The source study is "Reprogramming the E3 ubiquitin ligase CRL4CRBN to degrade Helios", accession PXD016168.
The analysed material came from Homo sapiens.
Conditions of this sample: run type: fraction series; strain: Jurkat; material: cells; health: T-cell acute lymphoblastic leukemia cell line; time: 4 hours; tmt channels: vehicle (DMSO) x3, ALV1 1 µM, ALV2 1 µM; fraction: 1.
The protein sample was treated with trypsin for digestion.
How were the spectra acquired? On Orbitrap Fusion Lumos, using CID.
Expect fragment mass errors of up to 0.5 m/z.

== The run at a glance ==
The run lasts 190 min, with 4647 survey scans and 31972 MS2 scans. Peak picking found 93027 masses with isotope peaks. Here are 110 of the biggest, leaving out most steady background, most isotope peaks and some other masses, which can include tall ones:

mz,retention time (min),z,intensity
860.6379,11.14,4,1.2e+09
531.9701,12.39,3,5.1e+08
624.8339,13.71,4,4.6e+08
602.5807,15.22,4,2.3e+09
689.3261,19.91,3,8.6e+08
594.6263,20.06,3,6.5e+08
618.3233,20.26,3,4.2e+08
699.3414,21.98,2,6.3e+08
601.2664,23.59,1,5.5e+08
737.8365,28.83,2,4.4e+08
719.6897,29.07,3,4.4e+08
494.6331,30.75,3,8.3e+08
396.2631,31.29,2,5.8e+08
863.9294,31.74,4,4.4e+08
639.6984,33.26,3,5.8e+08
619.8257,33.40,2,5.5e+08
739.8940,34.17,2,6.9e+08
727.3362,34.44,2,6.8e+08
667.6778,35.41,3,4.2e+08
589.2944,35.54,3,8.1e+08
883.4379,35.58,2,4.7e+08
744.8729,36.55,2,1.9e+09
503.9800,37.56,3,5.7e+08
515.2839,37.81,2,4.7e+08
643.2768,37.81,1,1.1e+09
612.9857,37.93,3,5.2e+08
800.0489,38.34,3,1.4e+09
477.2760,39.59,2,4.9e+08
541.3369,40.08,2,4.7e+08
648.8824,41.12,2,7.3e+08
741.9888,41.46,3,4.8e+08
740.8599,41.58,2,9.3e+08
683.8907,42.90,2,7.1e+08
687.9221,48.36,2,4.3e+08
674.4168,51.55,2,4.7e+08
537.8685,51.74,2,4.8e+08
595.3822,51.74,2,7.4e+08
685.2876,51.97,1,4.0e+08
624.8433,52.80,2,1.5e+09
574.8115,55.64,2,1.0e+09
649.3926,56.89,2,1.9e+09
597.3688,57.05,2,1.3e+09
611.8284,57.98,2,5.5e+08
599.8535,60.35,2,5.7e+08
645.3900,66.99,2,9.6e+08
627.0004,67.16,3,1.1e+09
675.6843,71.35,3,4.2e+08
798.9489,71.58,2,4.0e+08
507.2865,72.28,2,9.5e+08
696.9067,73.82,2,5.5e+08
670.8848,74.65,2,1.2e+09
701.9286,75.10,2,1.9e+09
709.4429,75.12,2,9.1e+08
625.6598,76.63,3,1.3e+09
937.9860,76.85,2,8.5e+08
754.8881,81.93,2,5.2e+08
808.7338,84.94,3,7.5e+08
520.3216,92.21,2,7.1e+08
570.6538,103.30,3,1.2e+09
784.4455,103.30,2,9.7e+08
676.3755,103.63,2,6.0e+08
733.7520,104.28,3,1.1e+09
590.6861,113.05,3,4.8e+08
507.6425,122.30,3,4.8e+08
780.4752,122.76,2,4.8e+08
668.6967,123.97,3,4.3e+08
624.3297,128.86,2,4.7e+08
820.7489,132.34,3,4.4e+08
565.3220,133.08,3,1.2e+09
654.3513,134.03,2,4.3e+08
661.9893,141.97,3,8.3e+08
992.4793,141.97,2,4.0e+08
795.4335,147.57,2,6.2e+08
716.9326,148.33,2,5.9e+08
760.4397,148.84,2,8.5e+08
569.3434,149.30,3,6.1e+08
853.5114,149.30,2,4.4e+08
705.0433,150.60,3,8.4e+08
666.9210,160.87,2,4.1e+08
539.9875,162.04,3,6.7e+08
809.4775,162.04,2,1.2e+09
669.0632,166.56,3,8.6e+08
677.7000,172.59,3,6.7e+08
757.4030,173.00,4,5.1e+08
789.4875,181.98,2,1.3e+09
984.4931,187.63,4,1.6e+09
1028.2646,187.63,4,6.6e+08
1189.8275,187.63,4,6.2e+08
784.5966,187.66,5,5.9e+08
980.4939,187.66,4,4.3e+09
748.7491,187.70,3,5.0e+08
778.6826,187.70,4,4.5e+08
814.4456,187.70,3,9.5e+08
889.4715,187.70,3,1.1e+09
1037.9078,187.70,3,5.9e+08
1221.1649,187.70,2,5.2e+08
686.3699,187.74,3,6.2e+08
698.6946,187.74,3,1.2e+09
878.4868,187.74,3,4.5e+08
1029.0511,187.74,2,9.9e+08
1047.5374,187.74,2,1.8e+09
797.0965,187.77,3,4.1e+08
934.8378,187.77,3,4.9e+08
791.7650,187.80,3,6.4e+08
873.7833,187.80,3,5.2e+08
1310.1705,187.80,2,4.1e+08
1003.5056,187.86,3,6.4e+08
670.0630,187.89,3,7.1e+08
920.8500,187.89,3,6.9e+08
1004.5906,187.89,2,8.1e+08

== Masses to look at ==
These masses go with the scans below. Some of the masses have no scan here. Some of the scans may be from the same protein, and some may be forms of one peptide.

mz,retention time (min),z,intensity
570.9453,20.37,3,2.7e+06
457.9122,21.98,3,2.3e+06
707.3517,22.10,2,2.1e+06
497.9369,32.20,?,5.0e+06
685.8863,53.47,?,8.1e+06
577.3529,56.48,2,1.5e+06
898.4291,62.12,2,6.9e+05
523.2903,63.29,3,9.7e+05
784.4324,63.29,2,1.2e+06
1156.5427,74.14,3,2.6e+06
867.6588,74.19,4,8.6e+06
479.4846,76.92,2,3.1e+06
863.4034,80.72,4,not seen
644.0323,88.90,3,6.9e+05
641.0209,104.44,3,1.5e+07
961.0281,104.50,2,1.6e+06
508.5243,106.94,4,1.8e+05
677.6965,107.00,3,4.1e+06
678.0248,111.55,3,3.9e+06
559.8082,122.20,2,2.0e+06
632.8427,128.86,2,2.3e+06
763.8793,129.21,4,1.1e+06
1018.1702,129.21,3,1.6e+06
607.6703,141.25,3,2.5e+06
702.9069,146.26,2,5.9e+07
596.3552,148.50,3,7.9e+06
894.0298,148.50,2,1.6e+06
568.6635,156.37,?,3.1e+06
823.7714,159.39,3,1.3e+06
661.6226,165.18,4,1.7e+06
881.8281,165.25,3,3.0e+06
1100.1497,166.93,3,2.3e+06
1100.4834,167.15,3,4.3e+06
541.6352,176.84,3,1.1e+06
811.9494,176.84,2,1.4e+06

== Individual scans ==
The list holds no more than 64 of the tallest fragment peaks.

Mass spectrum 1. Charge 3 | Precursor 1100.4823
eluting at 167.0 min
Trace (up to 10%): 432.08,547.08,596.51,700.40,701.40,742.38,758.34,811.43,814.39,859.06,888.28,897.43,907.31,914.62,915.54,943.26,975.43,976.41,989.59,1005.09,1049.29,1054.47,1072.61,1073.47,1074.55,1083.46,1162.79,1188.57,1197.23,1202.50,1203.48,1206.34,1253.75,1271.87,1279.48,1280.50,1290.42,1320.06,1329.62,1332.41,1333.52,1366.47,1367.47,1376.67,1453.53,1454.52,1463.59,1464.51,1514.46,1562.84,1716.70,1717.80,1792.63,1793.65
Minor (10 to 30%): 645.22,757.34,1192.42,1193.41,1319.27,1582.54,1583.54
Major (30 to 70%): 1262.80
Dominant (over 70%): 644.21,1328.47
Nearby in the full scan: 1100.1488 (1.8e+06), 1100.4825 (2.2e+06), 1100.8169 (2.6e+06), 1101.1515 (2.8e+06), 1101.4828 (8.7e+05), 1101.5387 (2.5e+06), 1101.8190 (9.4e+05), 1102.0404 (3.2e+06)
Best hit: [TMT6plex]-ENC[Carbamidomethyl]C[Carbamidomethyl]NWVSSSEPLDTSVESMLPDC[Carbamidomethyl]PR at M+1 (60%); [TMT6plex]-EN[Deamidated]C[Carbamidomethyl]C[Carbamidomethyl]NWVSSSEPLDTSVESMLPDC[Carbamidomethyl]PR (10%); something unlisted (30%)
Either deamidation, or the instrument picked a heavier isotope.
What each peak is (best match): 432.08 y3; 644.21 y5; 645.22 y5 M+1; 757.34 y6; 758.34 y6 M+1; 859.06 y15 2+; 907.31 b5; 975.43 y8; 976.41 y8 M+1; 1005.09 b15 2+; 1192.42 b7; 1193.41 b7 M+1; 1253.75 y22 2+; 1262.80 b20-H2O 2+; 1271.87 b20 2+; 1279.48 b8; 1290.42 y11; 1319.27 b21-H2O 2+; 1328.47 b21 2+; 1366.47 b9; 1367.47 b9 M+1; 1376.67 b22 2+; 1453.53 b10; 1454.52 b10 M+1; 1582.54 b11; 1583.54 b11 M+1; 1716.70 y15; 1792.63 b13; 1793.65 b13 M+1

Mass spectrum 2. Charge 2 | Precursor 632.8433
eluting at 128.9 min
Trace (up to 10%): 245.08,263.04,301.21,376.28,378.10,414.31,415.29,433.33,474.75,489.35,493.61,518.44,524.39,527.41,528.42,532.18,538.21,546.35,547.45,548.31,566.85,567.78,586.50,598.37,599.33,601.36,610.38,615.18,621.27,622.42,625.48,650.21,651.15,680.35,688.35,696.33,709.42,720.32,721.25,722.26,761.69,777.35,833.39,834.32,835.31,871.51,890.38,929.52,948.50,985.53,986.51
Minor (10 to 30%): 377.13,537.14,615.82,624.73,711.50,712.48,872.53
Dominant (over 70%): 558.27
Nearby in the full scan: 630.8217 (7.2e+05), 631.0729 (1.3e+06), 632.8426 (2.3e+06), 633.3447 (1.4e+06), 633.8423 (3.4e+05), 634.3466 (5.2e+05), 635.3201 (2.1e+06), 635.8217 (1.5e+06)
Best hit: unassigned

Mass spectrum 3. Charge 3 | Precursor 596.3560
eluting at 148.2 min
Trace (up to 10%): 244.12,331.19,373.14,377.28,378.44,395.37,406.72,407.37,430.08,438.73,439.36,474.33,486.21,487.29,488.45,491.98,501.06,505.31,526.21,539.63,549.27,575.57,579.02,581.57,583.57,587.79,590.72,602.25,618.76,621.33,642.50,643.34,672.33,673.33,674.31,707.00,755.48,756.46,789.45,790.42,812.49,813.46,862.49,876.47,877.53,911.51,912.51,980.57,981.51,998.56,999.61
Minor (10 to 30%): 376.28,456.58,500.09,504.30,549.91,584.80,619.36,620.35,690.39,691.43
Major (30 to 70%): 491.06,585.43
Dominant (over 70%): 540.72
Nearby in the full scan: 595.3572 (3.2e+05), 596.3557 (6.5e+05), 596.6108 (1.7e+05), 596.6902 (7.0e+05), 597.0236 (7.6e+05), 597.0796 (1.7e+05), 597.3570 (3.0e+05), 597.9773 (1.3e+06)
Best hit: [TMT6plex]-LMPALGVSVADQK[TMT6plex] (99%)
What each peak is: 376.28 y1; 377.28 y1 M+1; 406.72 b6 2+; 438.73 y6 2+; 456.58 b7 2+; 474.33 b2; 487.29 y2-NH3; 488.45 y2-NH3 M+1; 491.06 b8-H2O 2+; 500.09 b8 2+; 504.30 y2; 540.72 b9-H2O 2+; 584.80 b10 2+; 619.36 y3; 620.35 y3 M+1; 673.33 y4-NH3; 674.31 y4-NH3 M+1; 690.39 y4; 755.48 b5; 789.45 y5; 812.49 b6; 876.47 y6; 877.53 y6 M+1; 911.51 b7; 980.57 b8-H2O; 998.56 b8

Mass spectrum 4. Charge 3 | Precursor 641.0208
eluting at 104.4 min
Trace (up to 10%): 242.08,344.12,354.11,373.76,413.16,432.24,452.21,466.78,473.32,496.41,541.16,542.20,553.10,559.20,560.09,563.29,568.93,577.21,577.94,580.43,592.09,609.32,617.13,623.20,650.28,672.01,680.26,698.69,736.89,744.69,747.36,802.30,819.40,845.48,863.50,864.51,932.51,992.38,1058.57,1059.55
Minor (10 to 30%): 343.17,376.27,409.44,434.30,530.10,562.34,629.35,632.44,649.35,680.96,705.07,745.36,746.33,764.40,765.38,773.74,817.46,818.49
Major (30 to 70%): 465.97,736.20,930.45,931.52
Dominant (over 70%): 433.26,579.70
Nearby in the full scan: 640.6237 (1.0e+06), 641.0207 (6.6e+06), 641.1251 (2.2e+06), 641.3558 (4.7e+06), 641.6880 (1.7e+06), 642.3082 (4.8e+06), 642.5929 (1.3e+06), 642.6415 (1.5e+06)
Best hit: [TMT6plex]-MSNALAIQVDSEGK[TMT6plex] (99%)
What each peak is: 376.27 y1; 409.44 b6 2+; 432.24 y6 2+; 433.26 y2; 434.30 y2 M+1; 465.97 b7 2+; 496.41 y7 2+; 530.10 b8 2+; 562.34 y3; 563.29 y3 M+1; 579.70 b9 2+; 632.44 y4-NH3; 649.35 y4; 680.26 b11 2+ or y11 2+; 736.20 b12-H2O 2+; 745.36 b12 2+; 764.40 y5; 773.74 b13 2+; 817.46 b6; 845.48 y6-H2O; 863.50 y6; 930.45 b7; 1058.57 b8

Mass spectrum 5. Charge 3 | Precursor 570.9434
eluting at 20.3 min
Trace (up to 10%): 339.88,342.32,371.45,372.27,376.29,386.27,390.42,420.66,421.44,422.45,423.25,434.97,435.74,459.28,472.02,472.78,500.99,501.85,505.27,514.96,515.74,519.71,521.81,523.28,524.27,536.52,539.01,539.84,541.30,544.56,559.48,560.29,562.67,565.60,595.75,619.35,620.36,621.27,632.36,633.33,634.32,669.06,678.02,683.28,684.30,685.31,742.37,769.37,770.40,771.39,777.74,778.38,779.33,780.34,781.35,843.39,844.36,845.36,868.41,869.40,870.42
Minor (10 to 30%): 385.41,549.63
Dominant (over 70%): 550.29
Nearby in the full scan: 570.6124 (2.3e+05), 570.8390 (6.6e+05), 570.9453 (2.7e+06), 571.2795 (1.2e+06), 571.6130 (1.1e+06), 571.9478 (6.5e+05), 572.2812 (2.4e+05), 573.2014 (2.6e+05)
Best hit: [TMT6plex]-ELC[Carbamidomethyl]HVC[Carbamidomethyl]C[Carbamidomethyl]M[Oxidation]K[TMT6plex] (98%)
What each peak is: 376.29 y1; 385.41 b4 2+; 632.36 b3; 683.28 y3; 769.37 b4; 843.39 y4

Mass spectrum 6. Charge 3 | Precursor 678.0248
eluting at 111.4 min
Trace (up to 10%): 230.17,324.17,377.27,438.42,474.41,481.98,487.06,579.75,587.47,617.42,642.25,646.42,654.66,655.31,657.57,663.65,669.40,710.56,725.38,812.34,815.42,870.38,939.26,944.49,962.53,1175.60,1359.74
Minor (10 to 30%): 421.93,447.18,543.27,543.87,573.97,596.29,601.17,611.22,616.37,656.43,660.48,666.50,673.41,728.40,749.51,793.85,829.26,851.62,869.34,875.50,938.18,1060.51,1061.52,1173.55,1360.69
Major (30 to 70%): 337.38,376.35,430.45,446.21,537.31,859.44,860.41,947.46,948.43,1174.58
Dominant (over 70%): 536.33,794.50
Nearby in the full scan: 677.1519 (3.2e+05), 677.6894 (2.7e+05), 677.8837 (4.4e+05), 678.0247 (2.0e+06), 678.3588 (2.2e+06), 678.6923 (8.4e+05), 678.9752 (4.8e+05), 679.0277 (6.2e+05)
Best hit: [TMT6plex]-TN[Deamidated]GLSEDLIWHC[Carbamidomethyl]K[TMT6plex] (98%)
What each peak is: 337.38 y3 2+; 376.35 y1; 377.27 y1 M+1; 430.45 y4 2+; 446.21 b2; 447.18 b2 M+1; 474.41 b7 2+; 487.06 y5 2+; 536.33 y2; 537.31 y2 M+1; 543.27 y6 2+; 587.47 b9 2+; 601.17 y7 2+; 616.37 b4; 617.42 b4 M+1; 655.31 y3-H2O; 656.43 y8-H2O 2+ or y3-NH3; 673.41 y3; 793.85 y11 2+; 815.42 b6-NH3; 829.26 b12 2+; 851.62 y12 2+; 859.44 y4; 947.46 b7; 1060.51 b8; 1173.55 b9; 1359.74 b10

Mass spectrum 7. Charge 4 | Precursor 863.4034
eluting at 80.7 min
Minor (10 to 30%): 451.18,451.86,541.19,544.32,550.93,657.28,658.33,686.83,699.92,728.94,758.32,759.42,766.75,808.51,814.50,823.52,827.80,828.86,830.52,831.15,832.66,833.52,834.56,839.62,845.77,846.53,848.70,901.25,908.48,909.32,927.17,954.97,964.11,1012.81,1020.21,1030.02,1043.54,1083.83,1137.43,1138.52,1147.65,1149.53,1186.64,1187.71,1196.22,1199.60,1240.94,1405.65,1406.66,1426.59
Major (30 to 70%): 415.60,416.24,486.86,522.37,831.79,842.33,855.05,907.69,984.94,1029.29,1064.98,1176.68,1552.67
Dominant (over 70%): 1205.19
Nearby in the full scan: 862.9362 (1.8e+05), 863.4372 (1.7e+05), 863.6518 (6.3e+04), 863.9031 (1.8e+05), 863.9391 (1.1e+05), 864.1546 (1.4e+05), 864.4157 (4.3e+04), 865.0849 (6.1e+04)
Best hit: no peptide assigned

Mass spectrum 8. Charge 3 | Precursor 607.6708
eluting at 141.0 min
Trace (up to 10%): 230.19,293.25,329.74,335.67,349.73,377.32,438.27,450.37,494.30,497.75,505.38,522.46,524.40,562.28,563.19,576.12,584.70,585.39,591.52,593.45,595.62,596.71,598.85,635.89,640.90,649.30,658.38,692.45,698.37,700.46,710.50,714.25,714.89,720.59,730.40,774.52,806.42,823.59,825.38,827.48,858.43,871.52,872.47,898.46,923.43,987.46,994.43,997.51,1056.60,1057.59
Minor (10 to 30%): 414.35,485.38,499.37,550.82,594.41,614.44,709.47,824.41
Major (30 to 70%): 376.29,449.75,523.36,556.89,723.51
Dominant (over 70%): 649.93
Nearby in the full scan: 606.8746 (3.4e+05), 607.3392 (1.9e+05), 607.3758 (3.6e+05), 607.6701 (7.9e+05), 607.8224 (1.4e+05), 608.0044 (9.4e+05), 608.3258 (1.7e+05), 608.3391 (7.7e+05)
Best hit: [TMT6plex]-AHFLEAVDDAFK[TMT6plex] (99%)
What each peak is: 293.25 b3 2+; 349.73 b4 2+; 376.29 y1; 377.32 y1 M+1; 414.35 b5 2+; 438.27 b2; 449.75 b6 2+; 499.37 b7 2+; 523.36 y2; 524.40 y2 M+1; 556.89 b8 2+; 562.28 y8 2+; 585.39 b3; 594.41 y3; 614.44 b9 2+; 640.90 b10-H2O 2+; 649.93 b10 2+; 698.37 b4; 709.47 y4; 710.50 y4 M+1; 723.51 b11 2+; 806.42 y5-H2O; 824.41 y5; 825.38 y5 M+1; 827.48 b5; 898.46 b6; 923.43 y6

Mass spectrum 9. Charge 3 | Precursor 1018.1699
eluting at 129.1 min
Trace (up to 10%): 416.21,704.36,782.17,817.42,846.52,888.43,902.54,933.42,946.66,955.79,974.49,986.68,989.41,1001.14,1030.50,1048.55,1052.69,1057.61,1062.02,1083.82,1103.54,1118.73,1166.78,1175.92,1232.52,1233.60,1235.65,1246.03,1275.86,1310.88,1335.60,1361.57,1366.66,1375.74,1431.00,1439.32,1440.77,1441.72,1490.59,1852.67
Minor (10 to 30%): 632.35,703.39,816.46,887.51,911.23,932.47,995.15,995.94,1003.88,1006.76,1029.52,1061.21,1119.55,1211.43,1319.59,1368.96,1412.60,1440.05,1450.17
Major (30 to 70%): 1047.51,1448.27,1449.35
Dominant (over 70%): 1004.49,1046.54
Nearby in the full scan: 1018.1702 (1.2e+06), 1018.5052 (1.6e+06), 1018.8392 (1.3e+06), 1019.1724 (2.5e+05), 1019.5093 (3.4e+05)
Best hit: [TMT6plex]-SVSEALASFNGNREEADNPNTGIGAFR (99%)
What each peak is: 416.21 b2; 632.35 b4; 703.39 b5; 782.17 b13 2+; 816.46 b6; 846.52 b14 2+; 887.51 b7; 888.43 b7 M+1; 911.23 b15 2+; 932.47 y9; 933.42 y9 M+1; 946.66 b16 2+; 974.49 b8; 995.15 b17-H2O 2+; 1003.88 b17 2+; 1029.52 y10-NH3; 1030.50 y10-NH3 M+1; 1046.54 y10; 1047.51 y10 M+1; 1061.21 b18 2+; 1083.82 y20 2+; 1103.54 b9-H2O; 1211.43 y23 2+; 1232.52 y12; 1233.60 y12 M+1; 1235.65 b10; 1275.86 y24 2+; 1319.59 y25 2+; 1361.57 y13; 1368.96 y26 2+; 1440.05 b26 2+; 1490.59 y14

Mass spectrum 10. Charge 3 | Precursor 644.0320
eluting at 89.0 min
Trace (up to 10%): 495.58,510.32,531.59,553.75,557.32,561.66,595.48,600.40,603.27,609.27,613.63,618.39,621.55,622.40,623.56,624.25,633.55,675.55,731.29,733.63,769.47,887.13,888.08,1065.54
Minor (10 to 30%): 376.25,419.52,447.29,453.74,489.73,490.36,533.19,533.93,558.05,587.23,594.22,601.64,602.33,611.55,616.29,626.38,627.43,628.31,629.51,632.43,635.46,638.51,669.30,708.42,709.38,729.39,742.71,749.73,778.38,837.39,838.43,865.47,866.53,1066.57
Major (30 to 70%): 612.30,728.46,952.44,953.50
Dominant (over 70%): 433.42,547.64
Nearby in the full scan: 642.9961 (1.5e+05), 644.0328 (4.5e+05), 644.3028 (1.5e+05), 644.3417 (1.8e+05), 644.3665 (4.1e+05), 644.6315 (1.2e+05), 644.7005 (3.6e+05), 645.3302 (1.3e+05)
Best hit: [TMT6plex]-GLQTVHIN[Deamidated]ENFAK[TMT6plex] (75%); [TMT6plex]-GLQTVHINEN[Deamidated]FAK[TMT6plex] (20%)
Localization is not certain.
What each peak is (best match): 376.25 y1; 433.42 b6 2+; 447.29 y2; 489.73 b7 2+; 510.32 b3-H2O; 533.19 y7 2+; 547.64 b8 2+; 594.22 y3; 612.30 b9 2+ or b4-NH3; 669.30 b10 2+; 708.42 y4; 728.46 b5; 729.39 b5 M+1; 742.71 b11 2+; 778.38 b12 2+; 837.39 y5; 865.47 b6; 952.44 y6; 1065.54 y7

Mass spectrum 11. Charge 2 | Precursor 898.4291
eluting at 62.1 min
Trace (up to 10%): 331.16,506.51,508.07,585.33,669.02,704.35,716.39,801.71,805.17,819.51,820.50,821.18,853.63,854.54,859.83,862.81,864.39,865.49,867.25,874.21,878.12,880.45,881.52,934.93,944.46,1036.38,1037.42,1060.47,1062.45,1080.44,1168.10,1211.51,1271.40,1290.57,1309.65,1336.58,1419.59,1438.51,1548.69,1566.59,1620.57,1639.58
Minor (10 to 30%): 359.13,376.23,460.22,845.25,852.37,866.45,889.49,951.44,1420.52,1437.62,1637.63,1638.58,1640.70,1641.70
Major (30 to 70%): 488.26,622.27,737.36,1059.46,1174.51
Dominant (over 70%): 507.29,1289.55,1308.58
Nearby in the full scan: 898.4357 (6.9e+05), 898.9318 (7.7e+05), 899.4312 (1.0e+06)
Best hit: [TMT6plex]-EEPMEVDDDMK[TMT6plex] (99%)
What each peak is: 331.16 a1; 359.13 b1; 376.23 y1; 460.22 a2; 488.26 b2; 507.29 y2; 585.33 b3; 622.27 y3; 716.39 b4; 737.36 y4; 845.25 b5; 852.37 y5; 889.49 p-H2O 2+; 944.46 b6; 951.44 y6; 1059.46 b7; 1060.47 b7 M+1; 1062.45 y7-H2O; 1080.44 y7; 1174.51 b8; 1211.51 y8; 1271.40 b9-H2O; 1289.55 b9; 1308.58 y9; 1309.65 y9 M+1; 1419.59 y10-H2O; 1420.52 b10; 1437.62 y10; 1438.51 y10 M+1

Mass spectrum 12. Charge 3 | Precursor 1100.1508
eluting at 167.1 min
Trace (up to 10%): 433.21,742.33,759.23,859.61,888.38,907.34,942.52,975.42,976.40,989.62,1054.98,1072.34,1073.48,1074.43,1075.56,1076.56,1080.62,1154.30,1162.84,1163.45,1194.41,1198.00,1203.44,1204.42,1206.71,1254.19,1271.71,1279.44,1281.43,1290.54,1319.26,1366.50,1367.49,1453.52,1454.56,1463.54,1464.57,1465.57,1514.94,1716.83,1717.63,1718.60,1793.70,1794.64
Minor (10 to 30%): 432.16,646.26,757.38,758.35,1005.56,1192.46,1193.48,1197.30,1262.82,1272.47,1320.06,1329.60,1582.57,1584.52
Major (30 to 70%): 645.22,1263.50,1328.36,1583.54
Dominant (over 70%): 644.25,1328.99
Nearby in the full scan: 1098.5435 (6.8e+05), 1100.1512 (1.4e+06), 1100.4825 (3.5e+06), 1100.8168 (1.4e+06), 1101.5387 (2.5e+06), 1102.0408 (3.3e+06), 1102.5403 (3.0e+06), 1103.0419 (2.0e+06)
Best hit: [TMT6plex]-ENC[Carbamidomethyl]C[Carbamidomethyl]NWVSSSEPLDTSVESMLPDC[Carbamidomethyl]PR (99%)
What each peak is: 432.16 y3; 433.21 y3 M+1; 644.25 y5; 645.22 y5 M+1; 757.38 y6; 758.35 y6 M+1; 888.38 y7; 907.34 b5; 975.42 y8; 976.40 y8 M+1; 1192.46 b7; 1193.48 b7 M+1; 1203.44 y10; 1204.42 y10 M+1; 1262.82 b20-H2O 2+; 1271.71 b20 2+; 1272.47 y11-H2O; 1279.44 b8; 1290.54 y11; 1328.36 b21 2+; 1366.50 b9; 1453.52 b10; 1454.56 b10 M+1; 1582.57 b11; 1583.54 b11 M+1; 1716.83 y15; 1717.63 y15 M+1

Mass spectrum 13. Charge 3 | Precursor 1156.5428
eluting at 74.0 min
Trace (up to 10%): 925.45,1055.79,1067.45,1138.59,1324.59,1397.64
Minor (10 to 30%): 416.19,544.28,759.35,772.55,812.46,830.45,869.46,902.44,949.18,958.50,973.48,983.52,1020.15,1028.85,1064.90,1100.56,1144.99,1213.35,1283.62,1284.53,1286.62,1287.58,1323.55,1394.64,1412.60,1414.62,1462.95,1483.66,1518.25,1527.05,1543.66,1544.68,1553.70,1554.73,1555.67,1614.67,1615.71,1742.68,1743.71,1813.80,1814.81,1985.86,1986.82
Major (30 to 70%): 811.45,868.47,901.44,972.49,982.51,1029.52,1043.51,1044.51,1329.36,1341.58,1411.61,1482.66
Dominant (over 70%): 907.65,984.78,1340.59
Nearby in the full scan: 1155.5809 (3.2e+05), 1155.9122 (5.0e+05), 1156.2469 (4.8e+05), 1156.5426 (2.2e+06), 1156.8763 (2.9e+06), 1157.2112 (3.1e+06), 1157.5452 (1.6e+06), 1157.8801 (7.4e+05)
Best hit: [TMT6plex]-EAEAEAAAAGGEQEAQATAAAGEGDNGPGLQGPSR (99%)
What each peak is: 416.19 y4; 544.28 y5; 759.35 b5; 772.55 b14 2+; 811.45 y8; 812.46 y8 M+1; 830.45 b6; 868.47 y9; 869.46 y9 M+1; 901.44 b7; 902.44 b7 M+1; 907.65 b17 2+; 949.18 b18-H2O 2+; 972.49 b8; 973.48 b8 M+1; 982.51 y10; 983.52 y10 M+1; 984.78 b19-H2O 2+; 1020.15 b20-H2O 2+; 1028.85 b20 2+; 1043.51 b9; 1044.51 b9 M+1; 1064.90 b21 2+; 1100.56 b10; 1213.35 y26 2+; 1283.62 y13; 1284.53 y28 2+; 1286.62 b12; 1287.58 b12 M+1; 1323.55 y14-NH3; 1324.59 y14-NH3 M+1; 1329.36 b27 2+; 1340.59 y14; 1341.58 y14 M+1; 1394.64 y15-NH3; 1411.61 y15; 1412.60 y15 M+1; 1414.62 b13; 1462.95 b30 2+; 1482.66 y16; 1483.66 y16 M+1; 1527.05 b31 2+; 1543.66 b14; 1544.68 b14 M+1; 1553.70 y17; 1555.67 y34 2+ or b32 2+; 1614.67 b15; 1615.71 b15 M+1; 1742.68 b16; 1743.71 b16 M+1; 1813.80 b17; 1814.81 b17 M+1; 1985.86 b19; 1986.82 b19 M+1

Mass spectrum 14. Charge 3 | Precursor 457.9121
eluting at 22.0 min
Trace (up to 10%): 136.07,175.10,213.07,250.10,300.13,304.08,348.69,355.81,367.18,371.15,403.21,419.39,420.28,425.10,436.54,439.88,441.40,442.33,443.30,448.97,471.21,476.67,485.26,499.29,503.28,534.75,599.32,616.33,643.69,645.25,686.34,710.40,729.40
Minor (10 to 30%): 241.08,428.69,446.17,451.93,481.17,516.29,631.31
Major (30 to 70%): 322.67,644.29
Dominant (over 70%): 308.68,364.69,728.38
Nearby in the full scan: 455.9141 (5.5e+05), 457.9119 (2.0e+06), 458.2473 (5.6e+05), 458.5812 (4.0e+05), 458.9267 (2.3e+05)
Best hit: [TMT6plex]-HNYPDLVER (99%)
What each peak is: 136.07 immonium Y; 241.08 b2 2+; 304.08 y2; 322.67 b3 2+; 364.69 y6 2+; 367.18 b1; 371.15 b4 2+; 403.21 y3; 428.69 b5 2+; 446.17 y7 2+; 451.93 p-H2O 3+; 481.17 b2; 485.26 b6 2+; 516.29 y4; 631.31 y5; 644.29 b3; 645.25 b3 M+1; 728.38 y6; 729.40 y6 M+1

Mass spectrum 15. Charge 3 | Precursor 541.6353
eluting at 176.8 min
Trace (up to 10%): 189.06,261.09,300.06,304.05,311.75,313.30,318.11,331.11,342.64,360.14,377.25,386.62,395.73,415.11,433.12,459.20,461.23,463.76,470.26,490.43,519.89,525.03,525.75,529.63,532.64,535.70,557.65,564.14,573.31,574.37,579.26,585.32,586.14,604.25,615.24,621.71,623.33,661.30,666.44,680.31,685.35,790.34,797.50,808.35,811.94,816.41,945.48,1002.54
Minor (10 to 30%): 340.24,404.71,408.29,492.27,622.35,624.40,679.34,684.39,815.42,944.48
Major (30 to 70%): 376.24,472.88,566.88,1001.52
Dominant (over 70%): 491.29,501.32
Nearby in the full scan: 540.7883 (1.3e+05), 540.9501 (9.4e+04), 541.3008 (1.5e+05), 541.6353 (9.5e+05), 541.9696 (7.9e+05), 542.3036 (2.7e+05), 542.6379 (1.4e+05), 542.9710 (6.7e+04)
Best hit: [TMT6plex]-LLEVMEGMDK[TMT6plex] (99%)
What each peak is: 311.75 y3 2+; 340.24 y4 2+; 376.24 y1; 377.25 y1 M+1; 395.73 y5-H2O 2+; 404.71 y5 2+; 408.29 b5 2+; 461.23 y6-H2O 2+; 463.76 b6-H2O 2+; 470.26 y6 2+; 472.88 b6 2+; 491.29 y2; 492.27 y2 M+1; 501.32 b7 2+; 519.89 y7 2+; 566.88 b8 2+; 585.32 b3; 586.14 b3 M+1; 622.35 y3; 623.33 y3 M+1; 624.40 b9 2+; 661.30 y4-H2O; 679.34 y4; 680.31 y4 M+1; 684.39 b4; 685.35 b4 M+1; 797.50 b5-H2O; 808.35 y5; 815.42 b5; 816.41 b5 M+1; 944.48 b6; 945.48 b6 M+1; 1001.52 b7; 1002.54 b7 M+1

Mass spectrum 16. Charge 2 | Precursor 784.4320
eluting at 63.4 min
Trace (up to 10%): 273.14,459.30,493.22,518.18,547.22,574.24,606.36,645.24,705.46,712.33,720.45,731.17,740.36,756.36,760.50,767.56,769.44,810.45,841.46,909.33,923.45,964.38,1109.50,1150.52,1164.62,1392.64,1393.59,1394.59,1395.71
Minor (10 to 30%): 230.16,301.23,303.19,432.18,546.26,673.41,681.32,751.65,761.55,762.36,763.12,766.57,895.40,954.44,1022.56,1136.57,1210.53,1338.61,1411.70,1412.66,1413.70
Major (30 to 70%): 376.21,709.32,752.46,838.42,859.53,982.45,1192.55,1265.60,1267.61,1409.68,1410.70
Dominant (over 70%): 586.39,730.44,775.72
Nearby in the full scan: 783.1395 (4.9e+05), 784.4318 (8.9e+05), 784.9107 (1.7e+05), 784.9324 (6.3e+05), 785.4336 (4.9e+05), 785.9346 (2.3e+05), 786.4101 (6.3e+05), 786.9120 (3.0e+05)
Best hit: [TMT6plex]-AMNYEGSPIK[TMT6plex] (99%)
What each peak is: 273.14 a1; 301.23 b1; 376.21 y1; 432.18 b2; 518.18 a3; 546.26 b3; 547.22 b3 M+1; 586.39 y3; 673.41 y4; 681.32 a4; 709.32 b4; 712.33 y5-H2O; 730.44 y5; 775.72 p-H2O 2+; 838.42 b5; 841.46 y6-H2O; 859.53 y6; 895.40 b6; 954.44 a7; 964.38 b7-H2O; 982.45 b7; 1022.56 y7; 1136.57 y8; 1192.55 b9; 1267.61 y9

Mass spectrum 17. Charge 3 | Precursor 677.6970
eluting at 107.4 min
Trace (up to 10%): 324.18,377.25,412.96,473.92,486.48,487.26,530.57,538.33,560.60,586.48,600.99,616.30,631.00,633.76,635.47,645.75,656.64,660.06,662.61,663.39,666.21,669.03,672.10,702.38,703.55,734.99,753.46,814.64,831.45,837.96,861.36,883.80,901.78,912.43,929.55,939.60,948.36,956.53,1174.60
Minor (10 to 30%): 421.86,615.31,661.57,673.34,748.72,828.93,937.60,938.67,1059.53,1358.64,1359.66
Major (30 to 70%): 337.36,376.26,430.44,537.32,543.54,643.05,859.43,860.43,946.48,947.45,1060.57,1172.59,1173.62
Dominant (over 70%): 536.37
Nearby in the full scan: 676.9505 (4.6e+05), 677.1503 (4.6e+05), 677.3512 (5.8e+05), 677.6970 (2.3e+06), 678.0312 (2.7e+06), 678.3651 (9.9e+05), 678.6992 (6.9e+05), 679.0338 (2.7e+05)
Relative to scan 6, this peptide measures about 0.98 Da lighter. Shared peaks include that scan's y1, y2, y3, y3 2+, y4, y4 2+, y6 2+ and y7 2+.
Best hit: [TMT6plex]-TNGLSEDLIWHC[Carbamidomethyl]K[TMT6plex] (99%)
What each peak is: 337.36 y3 2+; 376.26 y1; 377.25 y1 M+1; 430.44 y4 2+; 473.92 b7 2+; 536.37 y2; 537.32 y2 M+1; 543.54 y6 2+; 600.99 y7 2+; 615.31 b4; 616.30 b4 M+1; 673.34 y3; 702.38 b5; 748.72 b11 2+; 831.45 b6; 859.43 y4; 946.48 b7; 1059.53 b8; 1172.59 b9; 1358.64 b10

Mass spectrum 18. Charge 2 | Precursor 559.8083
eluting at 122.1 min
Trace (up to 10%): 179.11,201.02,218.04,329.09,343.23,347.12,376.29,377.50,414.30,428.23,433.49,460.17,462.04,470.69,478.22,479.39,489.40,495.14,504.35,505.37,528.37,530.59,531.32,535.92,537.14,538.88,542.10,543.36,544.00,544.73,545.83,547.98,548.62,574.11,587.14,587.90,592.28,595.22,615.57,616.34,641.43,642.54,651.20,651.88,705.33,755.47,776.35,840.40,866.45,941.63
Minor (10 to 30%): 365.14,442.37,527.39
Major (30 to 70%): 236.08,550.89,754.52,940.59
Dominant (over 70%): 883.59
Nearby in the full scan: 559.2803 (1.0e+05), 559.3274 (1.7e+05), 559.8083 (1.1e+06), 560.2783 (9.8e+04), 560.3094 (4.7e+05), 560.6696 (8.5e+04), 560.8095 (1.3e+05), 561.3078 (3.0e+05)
Best hit: [TMT6plex]-IALNLEGC[Carbamidomethyl] (99%)
What each peak is: 179.11 y1; 236.08 y2; 343.23 b1; 347.12 y3-H2O; 365.14 y3; 414.30 b2; 478.22 y4; 527.39 b3; 528.37 b3 M+1; 550.89 p-H2O 2+; 592.28 y5; 641.43 b4; 642.54 b4 M+1; 754.52 b5; 755.47 b5 M+1; 776.35 y7; 866.45 b6-NH3; 883.59 b6; 940.59 b7; 941.63 b7 M+1

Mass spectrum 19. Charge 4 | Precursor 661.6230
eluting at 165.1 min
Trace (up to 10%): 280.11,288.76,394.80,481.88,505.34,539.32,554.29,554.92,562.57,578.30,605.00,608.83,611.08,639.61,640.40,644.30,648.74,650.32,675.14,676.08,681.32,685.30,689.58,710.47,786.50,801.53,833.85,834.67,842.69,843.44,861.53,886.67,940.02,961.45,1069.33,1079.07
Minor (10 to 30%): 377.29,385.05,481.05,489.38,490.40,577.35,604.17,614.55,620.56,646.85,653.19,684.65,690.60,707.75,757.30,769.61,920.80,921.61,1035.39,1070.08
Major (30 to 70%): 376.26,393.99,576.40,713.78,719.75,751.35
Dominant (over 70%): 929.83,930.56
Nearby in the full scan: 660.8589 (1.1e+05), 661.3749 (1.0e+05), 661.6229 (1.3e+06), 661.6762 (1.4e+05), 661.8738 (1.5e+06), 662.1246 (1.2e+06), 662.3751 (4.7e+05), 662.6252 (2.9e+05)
Best hit: [TMT6plex]-FIQENVFVAANHNGSPLSIK[TMT6plex] (99%)
What each peak is: 288.76 y3 2+; 376.26 y1; 393.99 y5 2+; 489.38 y2; 576.40 y3; 639.61 y10-H2O 2+ or b9 2+; 689.58 y4; 719.75 y12 2+; 786.50 y5; 842.69 y14 2+; 861.53 b5; 929.83 b15 2+; 930.56 y7

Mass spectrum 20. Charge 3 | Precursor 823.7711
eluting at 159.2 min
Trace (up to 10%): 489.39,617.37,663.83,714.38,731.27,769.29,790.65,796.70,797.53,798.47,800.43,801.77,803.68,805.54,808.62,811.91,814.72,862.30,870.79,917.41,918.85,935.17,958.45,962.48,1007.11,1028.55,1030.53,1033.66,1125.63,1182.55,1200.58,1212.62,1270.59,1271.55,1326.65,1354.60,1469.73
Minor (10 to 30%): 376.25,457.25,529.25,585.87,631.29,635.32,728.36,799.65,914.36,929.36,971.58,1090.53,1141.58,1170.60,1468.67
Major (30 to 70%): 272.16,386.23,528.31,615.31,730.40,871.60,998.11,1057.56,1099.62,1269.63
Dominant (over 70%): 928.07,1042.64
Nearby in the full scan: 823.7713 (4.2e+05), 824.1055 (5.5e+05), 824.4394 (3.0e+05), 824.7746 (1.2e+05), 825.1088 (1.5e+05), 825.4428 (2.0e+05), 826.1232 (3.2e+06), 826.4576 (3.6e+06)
Best hit: [TMT6plex]-NASEVPMVLVGTQDAISAANPR (99%)
What each peak is: 272.16 y2; 386.23 y3; 457.25 y4; 528.31 y5; 585.87 b9 2+; 615.31 y6; 631.29 b4; 635.32 b10 2+; 663.83 b11 2+; 714.38 b12 2+; 728.36 y7; 730.40 b5; 731.27 b5 M+1; 871.60 b15 2+; 914.36 y9; 928.07 b16 2+; 958.45 b7; 962.48 b17-H2O 2+; 971.58 b17 2+; 998.11 b18-H2O 2+; 1007.11 b18 2+; 1033.66 b19-H2O 2+; 1042.64 b19 2+ or y10; 1057.56 b8; 1090.53 b20-H2O 2+; 1099.62 b20 2+; 1125.63 y11-H2O; 1170.60 b9; 1182.55 y12-H2O; 1200.58 y12; 1269.63 b10; 1270.59 b10 M+1; 1326.65 b11

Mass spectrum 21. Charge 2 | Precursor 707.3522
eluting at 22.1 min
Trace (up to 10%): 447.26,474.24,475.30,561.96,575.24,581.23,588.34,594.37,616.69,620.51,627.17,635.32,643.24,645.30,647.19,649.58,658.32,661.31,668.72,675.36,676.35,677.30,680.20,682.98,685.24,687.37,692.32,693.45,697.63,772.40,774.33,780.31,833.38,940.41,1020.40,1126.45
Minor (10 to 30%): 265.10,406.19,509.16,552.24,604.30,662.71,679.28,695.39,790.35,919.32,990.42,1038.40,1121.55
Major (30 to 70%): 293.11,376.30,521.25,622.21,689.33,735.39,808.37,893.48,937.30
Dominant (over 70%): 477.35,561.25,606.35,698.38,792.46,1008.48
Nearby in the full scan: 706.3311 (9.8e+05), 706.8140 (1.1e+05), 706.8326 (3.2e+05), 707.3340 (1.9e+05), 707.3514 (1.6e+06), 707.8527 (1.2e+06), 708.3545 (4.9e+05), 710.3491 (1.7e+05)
Best hit: YEIDTGEETK[TMT6plex] (99%)
What each peak is: 265.10 a2; 293.11 b2; 376.30 y1; 406.19 b3; 447.26 y6 2+; 477.35 y2; 521.25 b4; 552.24 y8-H2O 2+; 561.25 y8 2+; 588.34 y3-H2O; 594.37 a5; 604.30 b5-H2O; 606.35 y3; 622.21 b5; 661.31 b6-H2O; 679.28 b6; 680.20 b6 M+1; 698.38 p-H2O 2+; 735.39 y4; 774.33 y5-H2O; 780.31 a7; 790.35 b7-H2O; 792.46 y5; 808.37 b7; 893.48 y6; 919.32 b8-H2O; 937.30 b8; 990.42 y7-H2O; 1008.48 y7; 1020.40 b9-H2O; 1038.40 b9; 1121.55 y8

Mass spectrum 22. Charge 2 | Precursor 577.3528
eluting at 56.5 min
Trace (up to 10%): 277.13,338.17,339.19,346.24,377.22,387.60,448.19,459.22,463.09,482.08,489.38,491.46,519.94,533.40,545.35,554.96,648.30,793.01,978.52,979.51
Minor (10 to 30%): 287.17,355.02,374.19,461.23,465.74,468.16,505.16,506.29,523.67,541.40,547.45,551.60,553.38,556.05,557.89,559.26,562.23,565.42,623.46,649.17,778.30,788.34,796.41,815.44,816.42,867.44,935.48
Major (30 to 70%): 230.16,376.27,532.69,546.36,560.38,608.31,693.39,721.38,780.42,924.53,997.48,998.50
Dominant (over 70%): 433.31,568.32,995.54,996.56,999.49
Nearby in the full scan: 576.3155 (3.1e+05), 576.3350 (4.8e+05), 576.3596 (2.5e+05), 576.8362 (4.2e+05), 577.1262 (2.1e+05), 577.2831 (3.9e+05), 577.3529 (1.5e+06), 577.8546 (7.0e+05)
Best hit: [TMT6plex]-GSSFLGK[TMT6plex] (99%)
What each peak is: 287.17 b1; 346.24 a2; 374.19 b2; 376.27 y1; 377.22 y1 M+1; 433.31 y2; 461.23 b3; 546.36 y3; 547.45 y3 M+1; 568.32 p-H2O 2+; 608.31 b4; 693.39 y4; 721.38 b5; 778.30 b6; 780.42 y5; 867.44 y6

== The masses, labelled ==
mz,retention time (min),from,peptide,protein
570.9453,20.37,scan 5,[TMT6plex]-ELC[Carbamidomethyl]HVC[Carbamidomethyl]C[Carbamidomethyl]M[Oxidation]K[TMT6plex],ADAM10
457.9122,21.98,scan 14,[TMT6plex]-HNYPDLVER,OGFR
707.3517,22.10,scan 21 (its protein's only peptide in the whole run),YEIDTGEETK[TMT6plex],HSPA14 (rests on one peptide)
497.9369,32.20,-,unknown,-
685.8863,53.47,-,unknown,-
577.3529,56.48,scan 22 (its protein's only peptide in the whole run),[TMT6plex]-GSSFLGK[TMT6plex],SENP5 (rests on one peptide)
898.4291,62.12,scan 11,[TMT6plex]-EEPMEVDDDMK[TMT6plex],BPTF
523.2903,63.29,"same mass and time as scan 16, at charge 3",[TMT6plex]-AMNYEGSPIK[TMT6plex],NPM1
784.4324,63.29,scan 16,[TMT6plex]-AMNYEGSPIK[TMT6plex],NPM1
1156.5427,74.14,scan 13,[TMT6plex]-EAEAEAAAAGGEQEAQATAAAGEGDNGPGLQGPSR,SIRT1
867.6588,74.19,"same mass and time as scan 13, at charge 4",[TMT6plex]-EAEAEAAAAGGEQEAQATAAAGEGDNGPGLQGPSR,SIRT1
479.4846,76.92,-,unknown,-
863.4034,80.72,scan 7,unknown,-
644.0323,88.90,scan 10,[TMT6plex]-GLQTVHIN[Deamidated]ENFAK[TMT6plex] (site uncertain),SNW1
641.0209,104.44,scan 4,[TMT6plex]-MSNALAIQVDSEGK[TMT6plex],SNW1
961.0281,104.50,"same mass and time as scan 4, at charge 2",[TMT6plex]-MSNALAIQVDSEGK[TMT6plex],SNW1
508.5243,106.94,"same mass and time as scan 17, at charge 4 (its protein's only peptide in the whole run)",[TMT6plex]-TNGLSEDLIWHC[Carbamidomethyl]K[TMT6plex],SMARCAD1 (rests on one peptide)
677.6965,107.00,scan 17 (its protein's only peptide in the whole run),[TMT6plex]-TNGLSEDLIWHC[Carbamidomethyl]K[TMT6plex],SMARCAD1 (rests on one peptide)
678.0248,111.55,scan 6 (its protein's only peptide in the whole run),[TMT6plex]-TN[Deamidated]GLSEDLIWHC[Carbamidomethyl]K[TMT6plex],SMARCAD1 (rests on one peptide)
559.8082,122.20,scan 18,[TMT6plex]-IALNLEGC[Carbamidomethyl],OGFR
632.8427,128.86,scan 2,unknown,-
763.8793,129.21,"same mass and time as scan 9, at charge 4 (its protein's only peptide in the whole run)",[TMT6plex]-SVSEALASFNGNREEADNPNTGIGAFR,LIX1L (rests on one peptide)
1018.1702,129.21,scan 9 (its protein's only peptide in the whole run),[TMT6plex]-SVSEALASFNGNREEADNPNTGIGAFR,LIX1L (rests on one peptide)
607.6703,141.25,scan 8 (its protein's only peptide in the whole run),[TMT6plex]-AHFLEAVDDAFK[TMT6plex],MAGED4 (rests on one peptide)
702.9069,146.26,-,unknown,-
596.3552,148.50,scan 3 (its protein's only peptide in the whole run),[TMT6plex]-LMPALGVSVADQK[TMT6plex],NFRKB (rests on one peptide)
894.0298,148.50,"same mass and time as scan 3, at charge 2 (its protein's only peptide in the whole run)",[TMT6plex]-LMPALGVSVADQK[TMT6plex],NFRKB (rests on one peptide)
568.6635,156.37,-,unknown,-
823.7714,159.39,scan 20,[TMT6plex]-NASEVPMVLVGTQDAISAANPR,AGAP3
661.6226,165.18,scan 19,[TMT6plex]-FIQENVFVAANHNGSPLSIK[TMT6plex],UMPS
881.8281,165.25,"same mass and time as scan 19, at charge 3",[TMT6plex]-FIQENVFVAANHNGSPLSIK[TMT6plex],UMPS
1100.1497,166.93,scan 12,[TMT6plex]-ENC[Carbamidomethyl]C[Carbamidomethyl]NWVSSSEPLDTSVESMLPDC[Carbamidomethyl]PR,ARB2A
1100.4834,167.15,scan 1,[TMT6plex]-ENC[Carbamidomethyl]C[Carbamidomethyl]NWVSSSEPLDTSVESMLPDC[Carbamidomethyl]PR at M+1 (uncertain),"ARB2A, if the peptide is right"
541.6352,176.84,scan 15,[TMT6plex]-LLEVMEGMDK[TMT6plex],HECTD3
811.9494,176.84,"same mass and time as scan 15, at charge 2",[TMT6plex]-LLEVMEGMDK[TMT6plex],HECTD3

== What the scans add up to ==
- Scans 4 and 10: 2 peptides of SNW domain-containing protein 1 (SNW1, Q13573). These scans cover residues 82-95 and 274-286 of its 536 residues.
- Scans 14 and 18: 2 peptides of Opioid growth factor receptor (OGFR, Q9NZT2). These scans cover residues 77-85 and 410-417 of its 677 residues.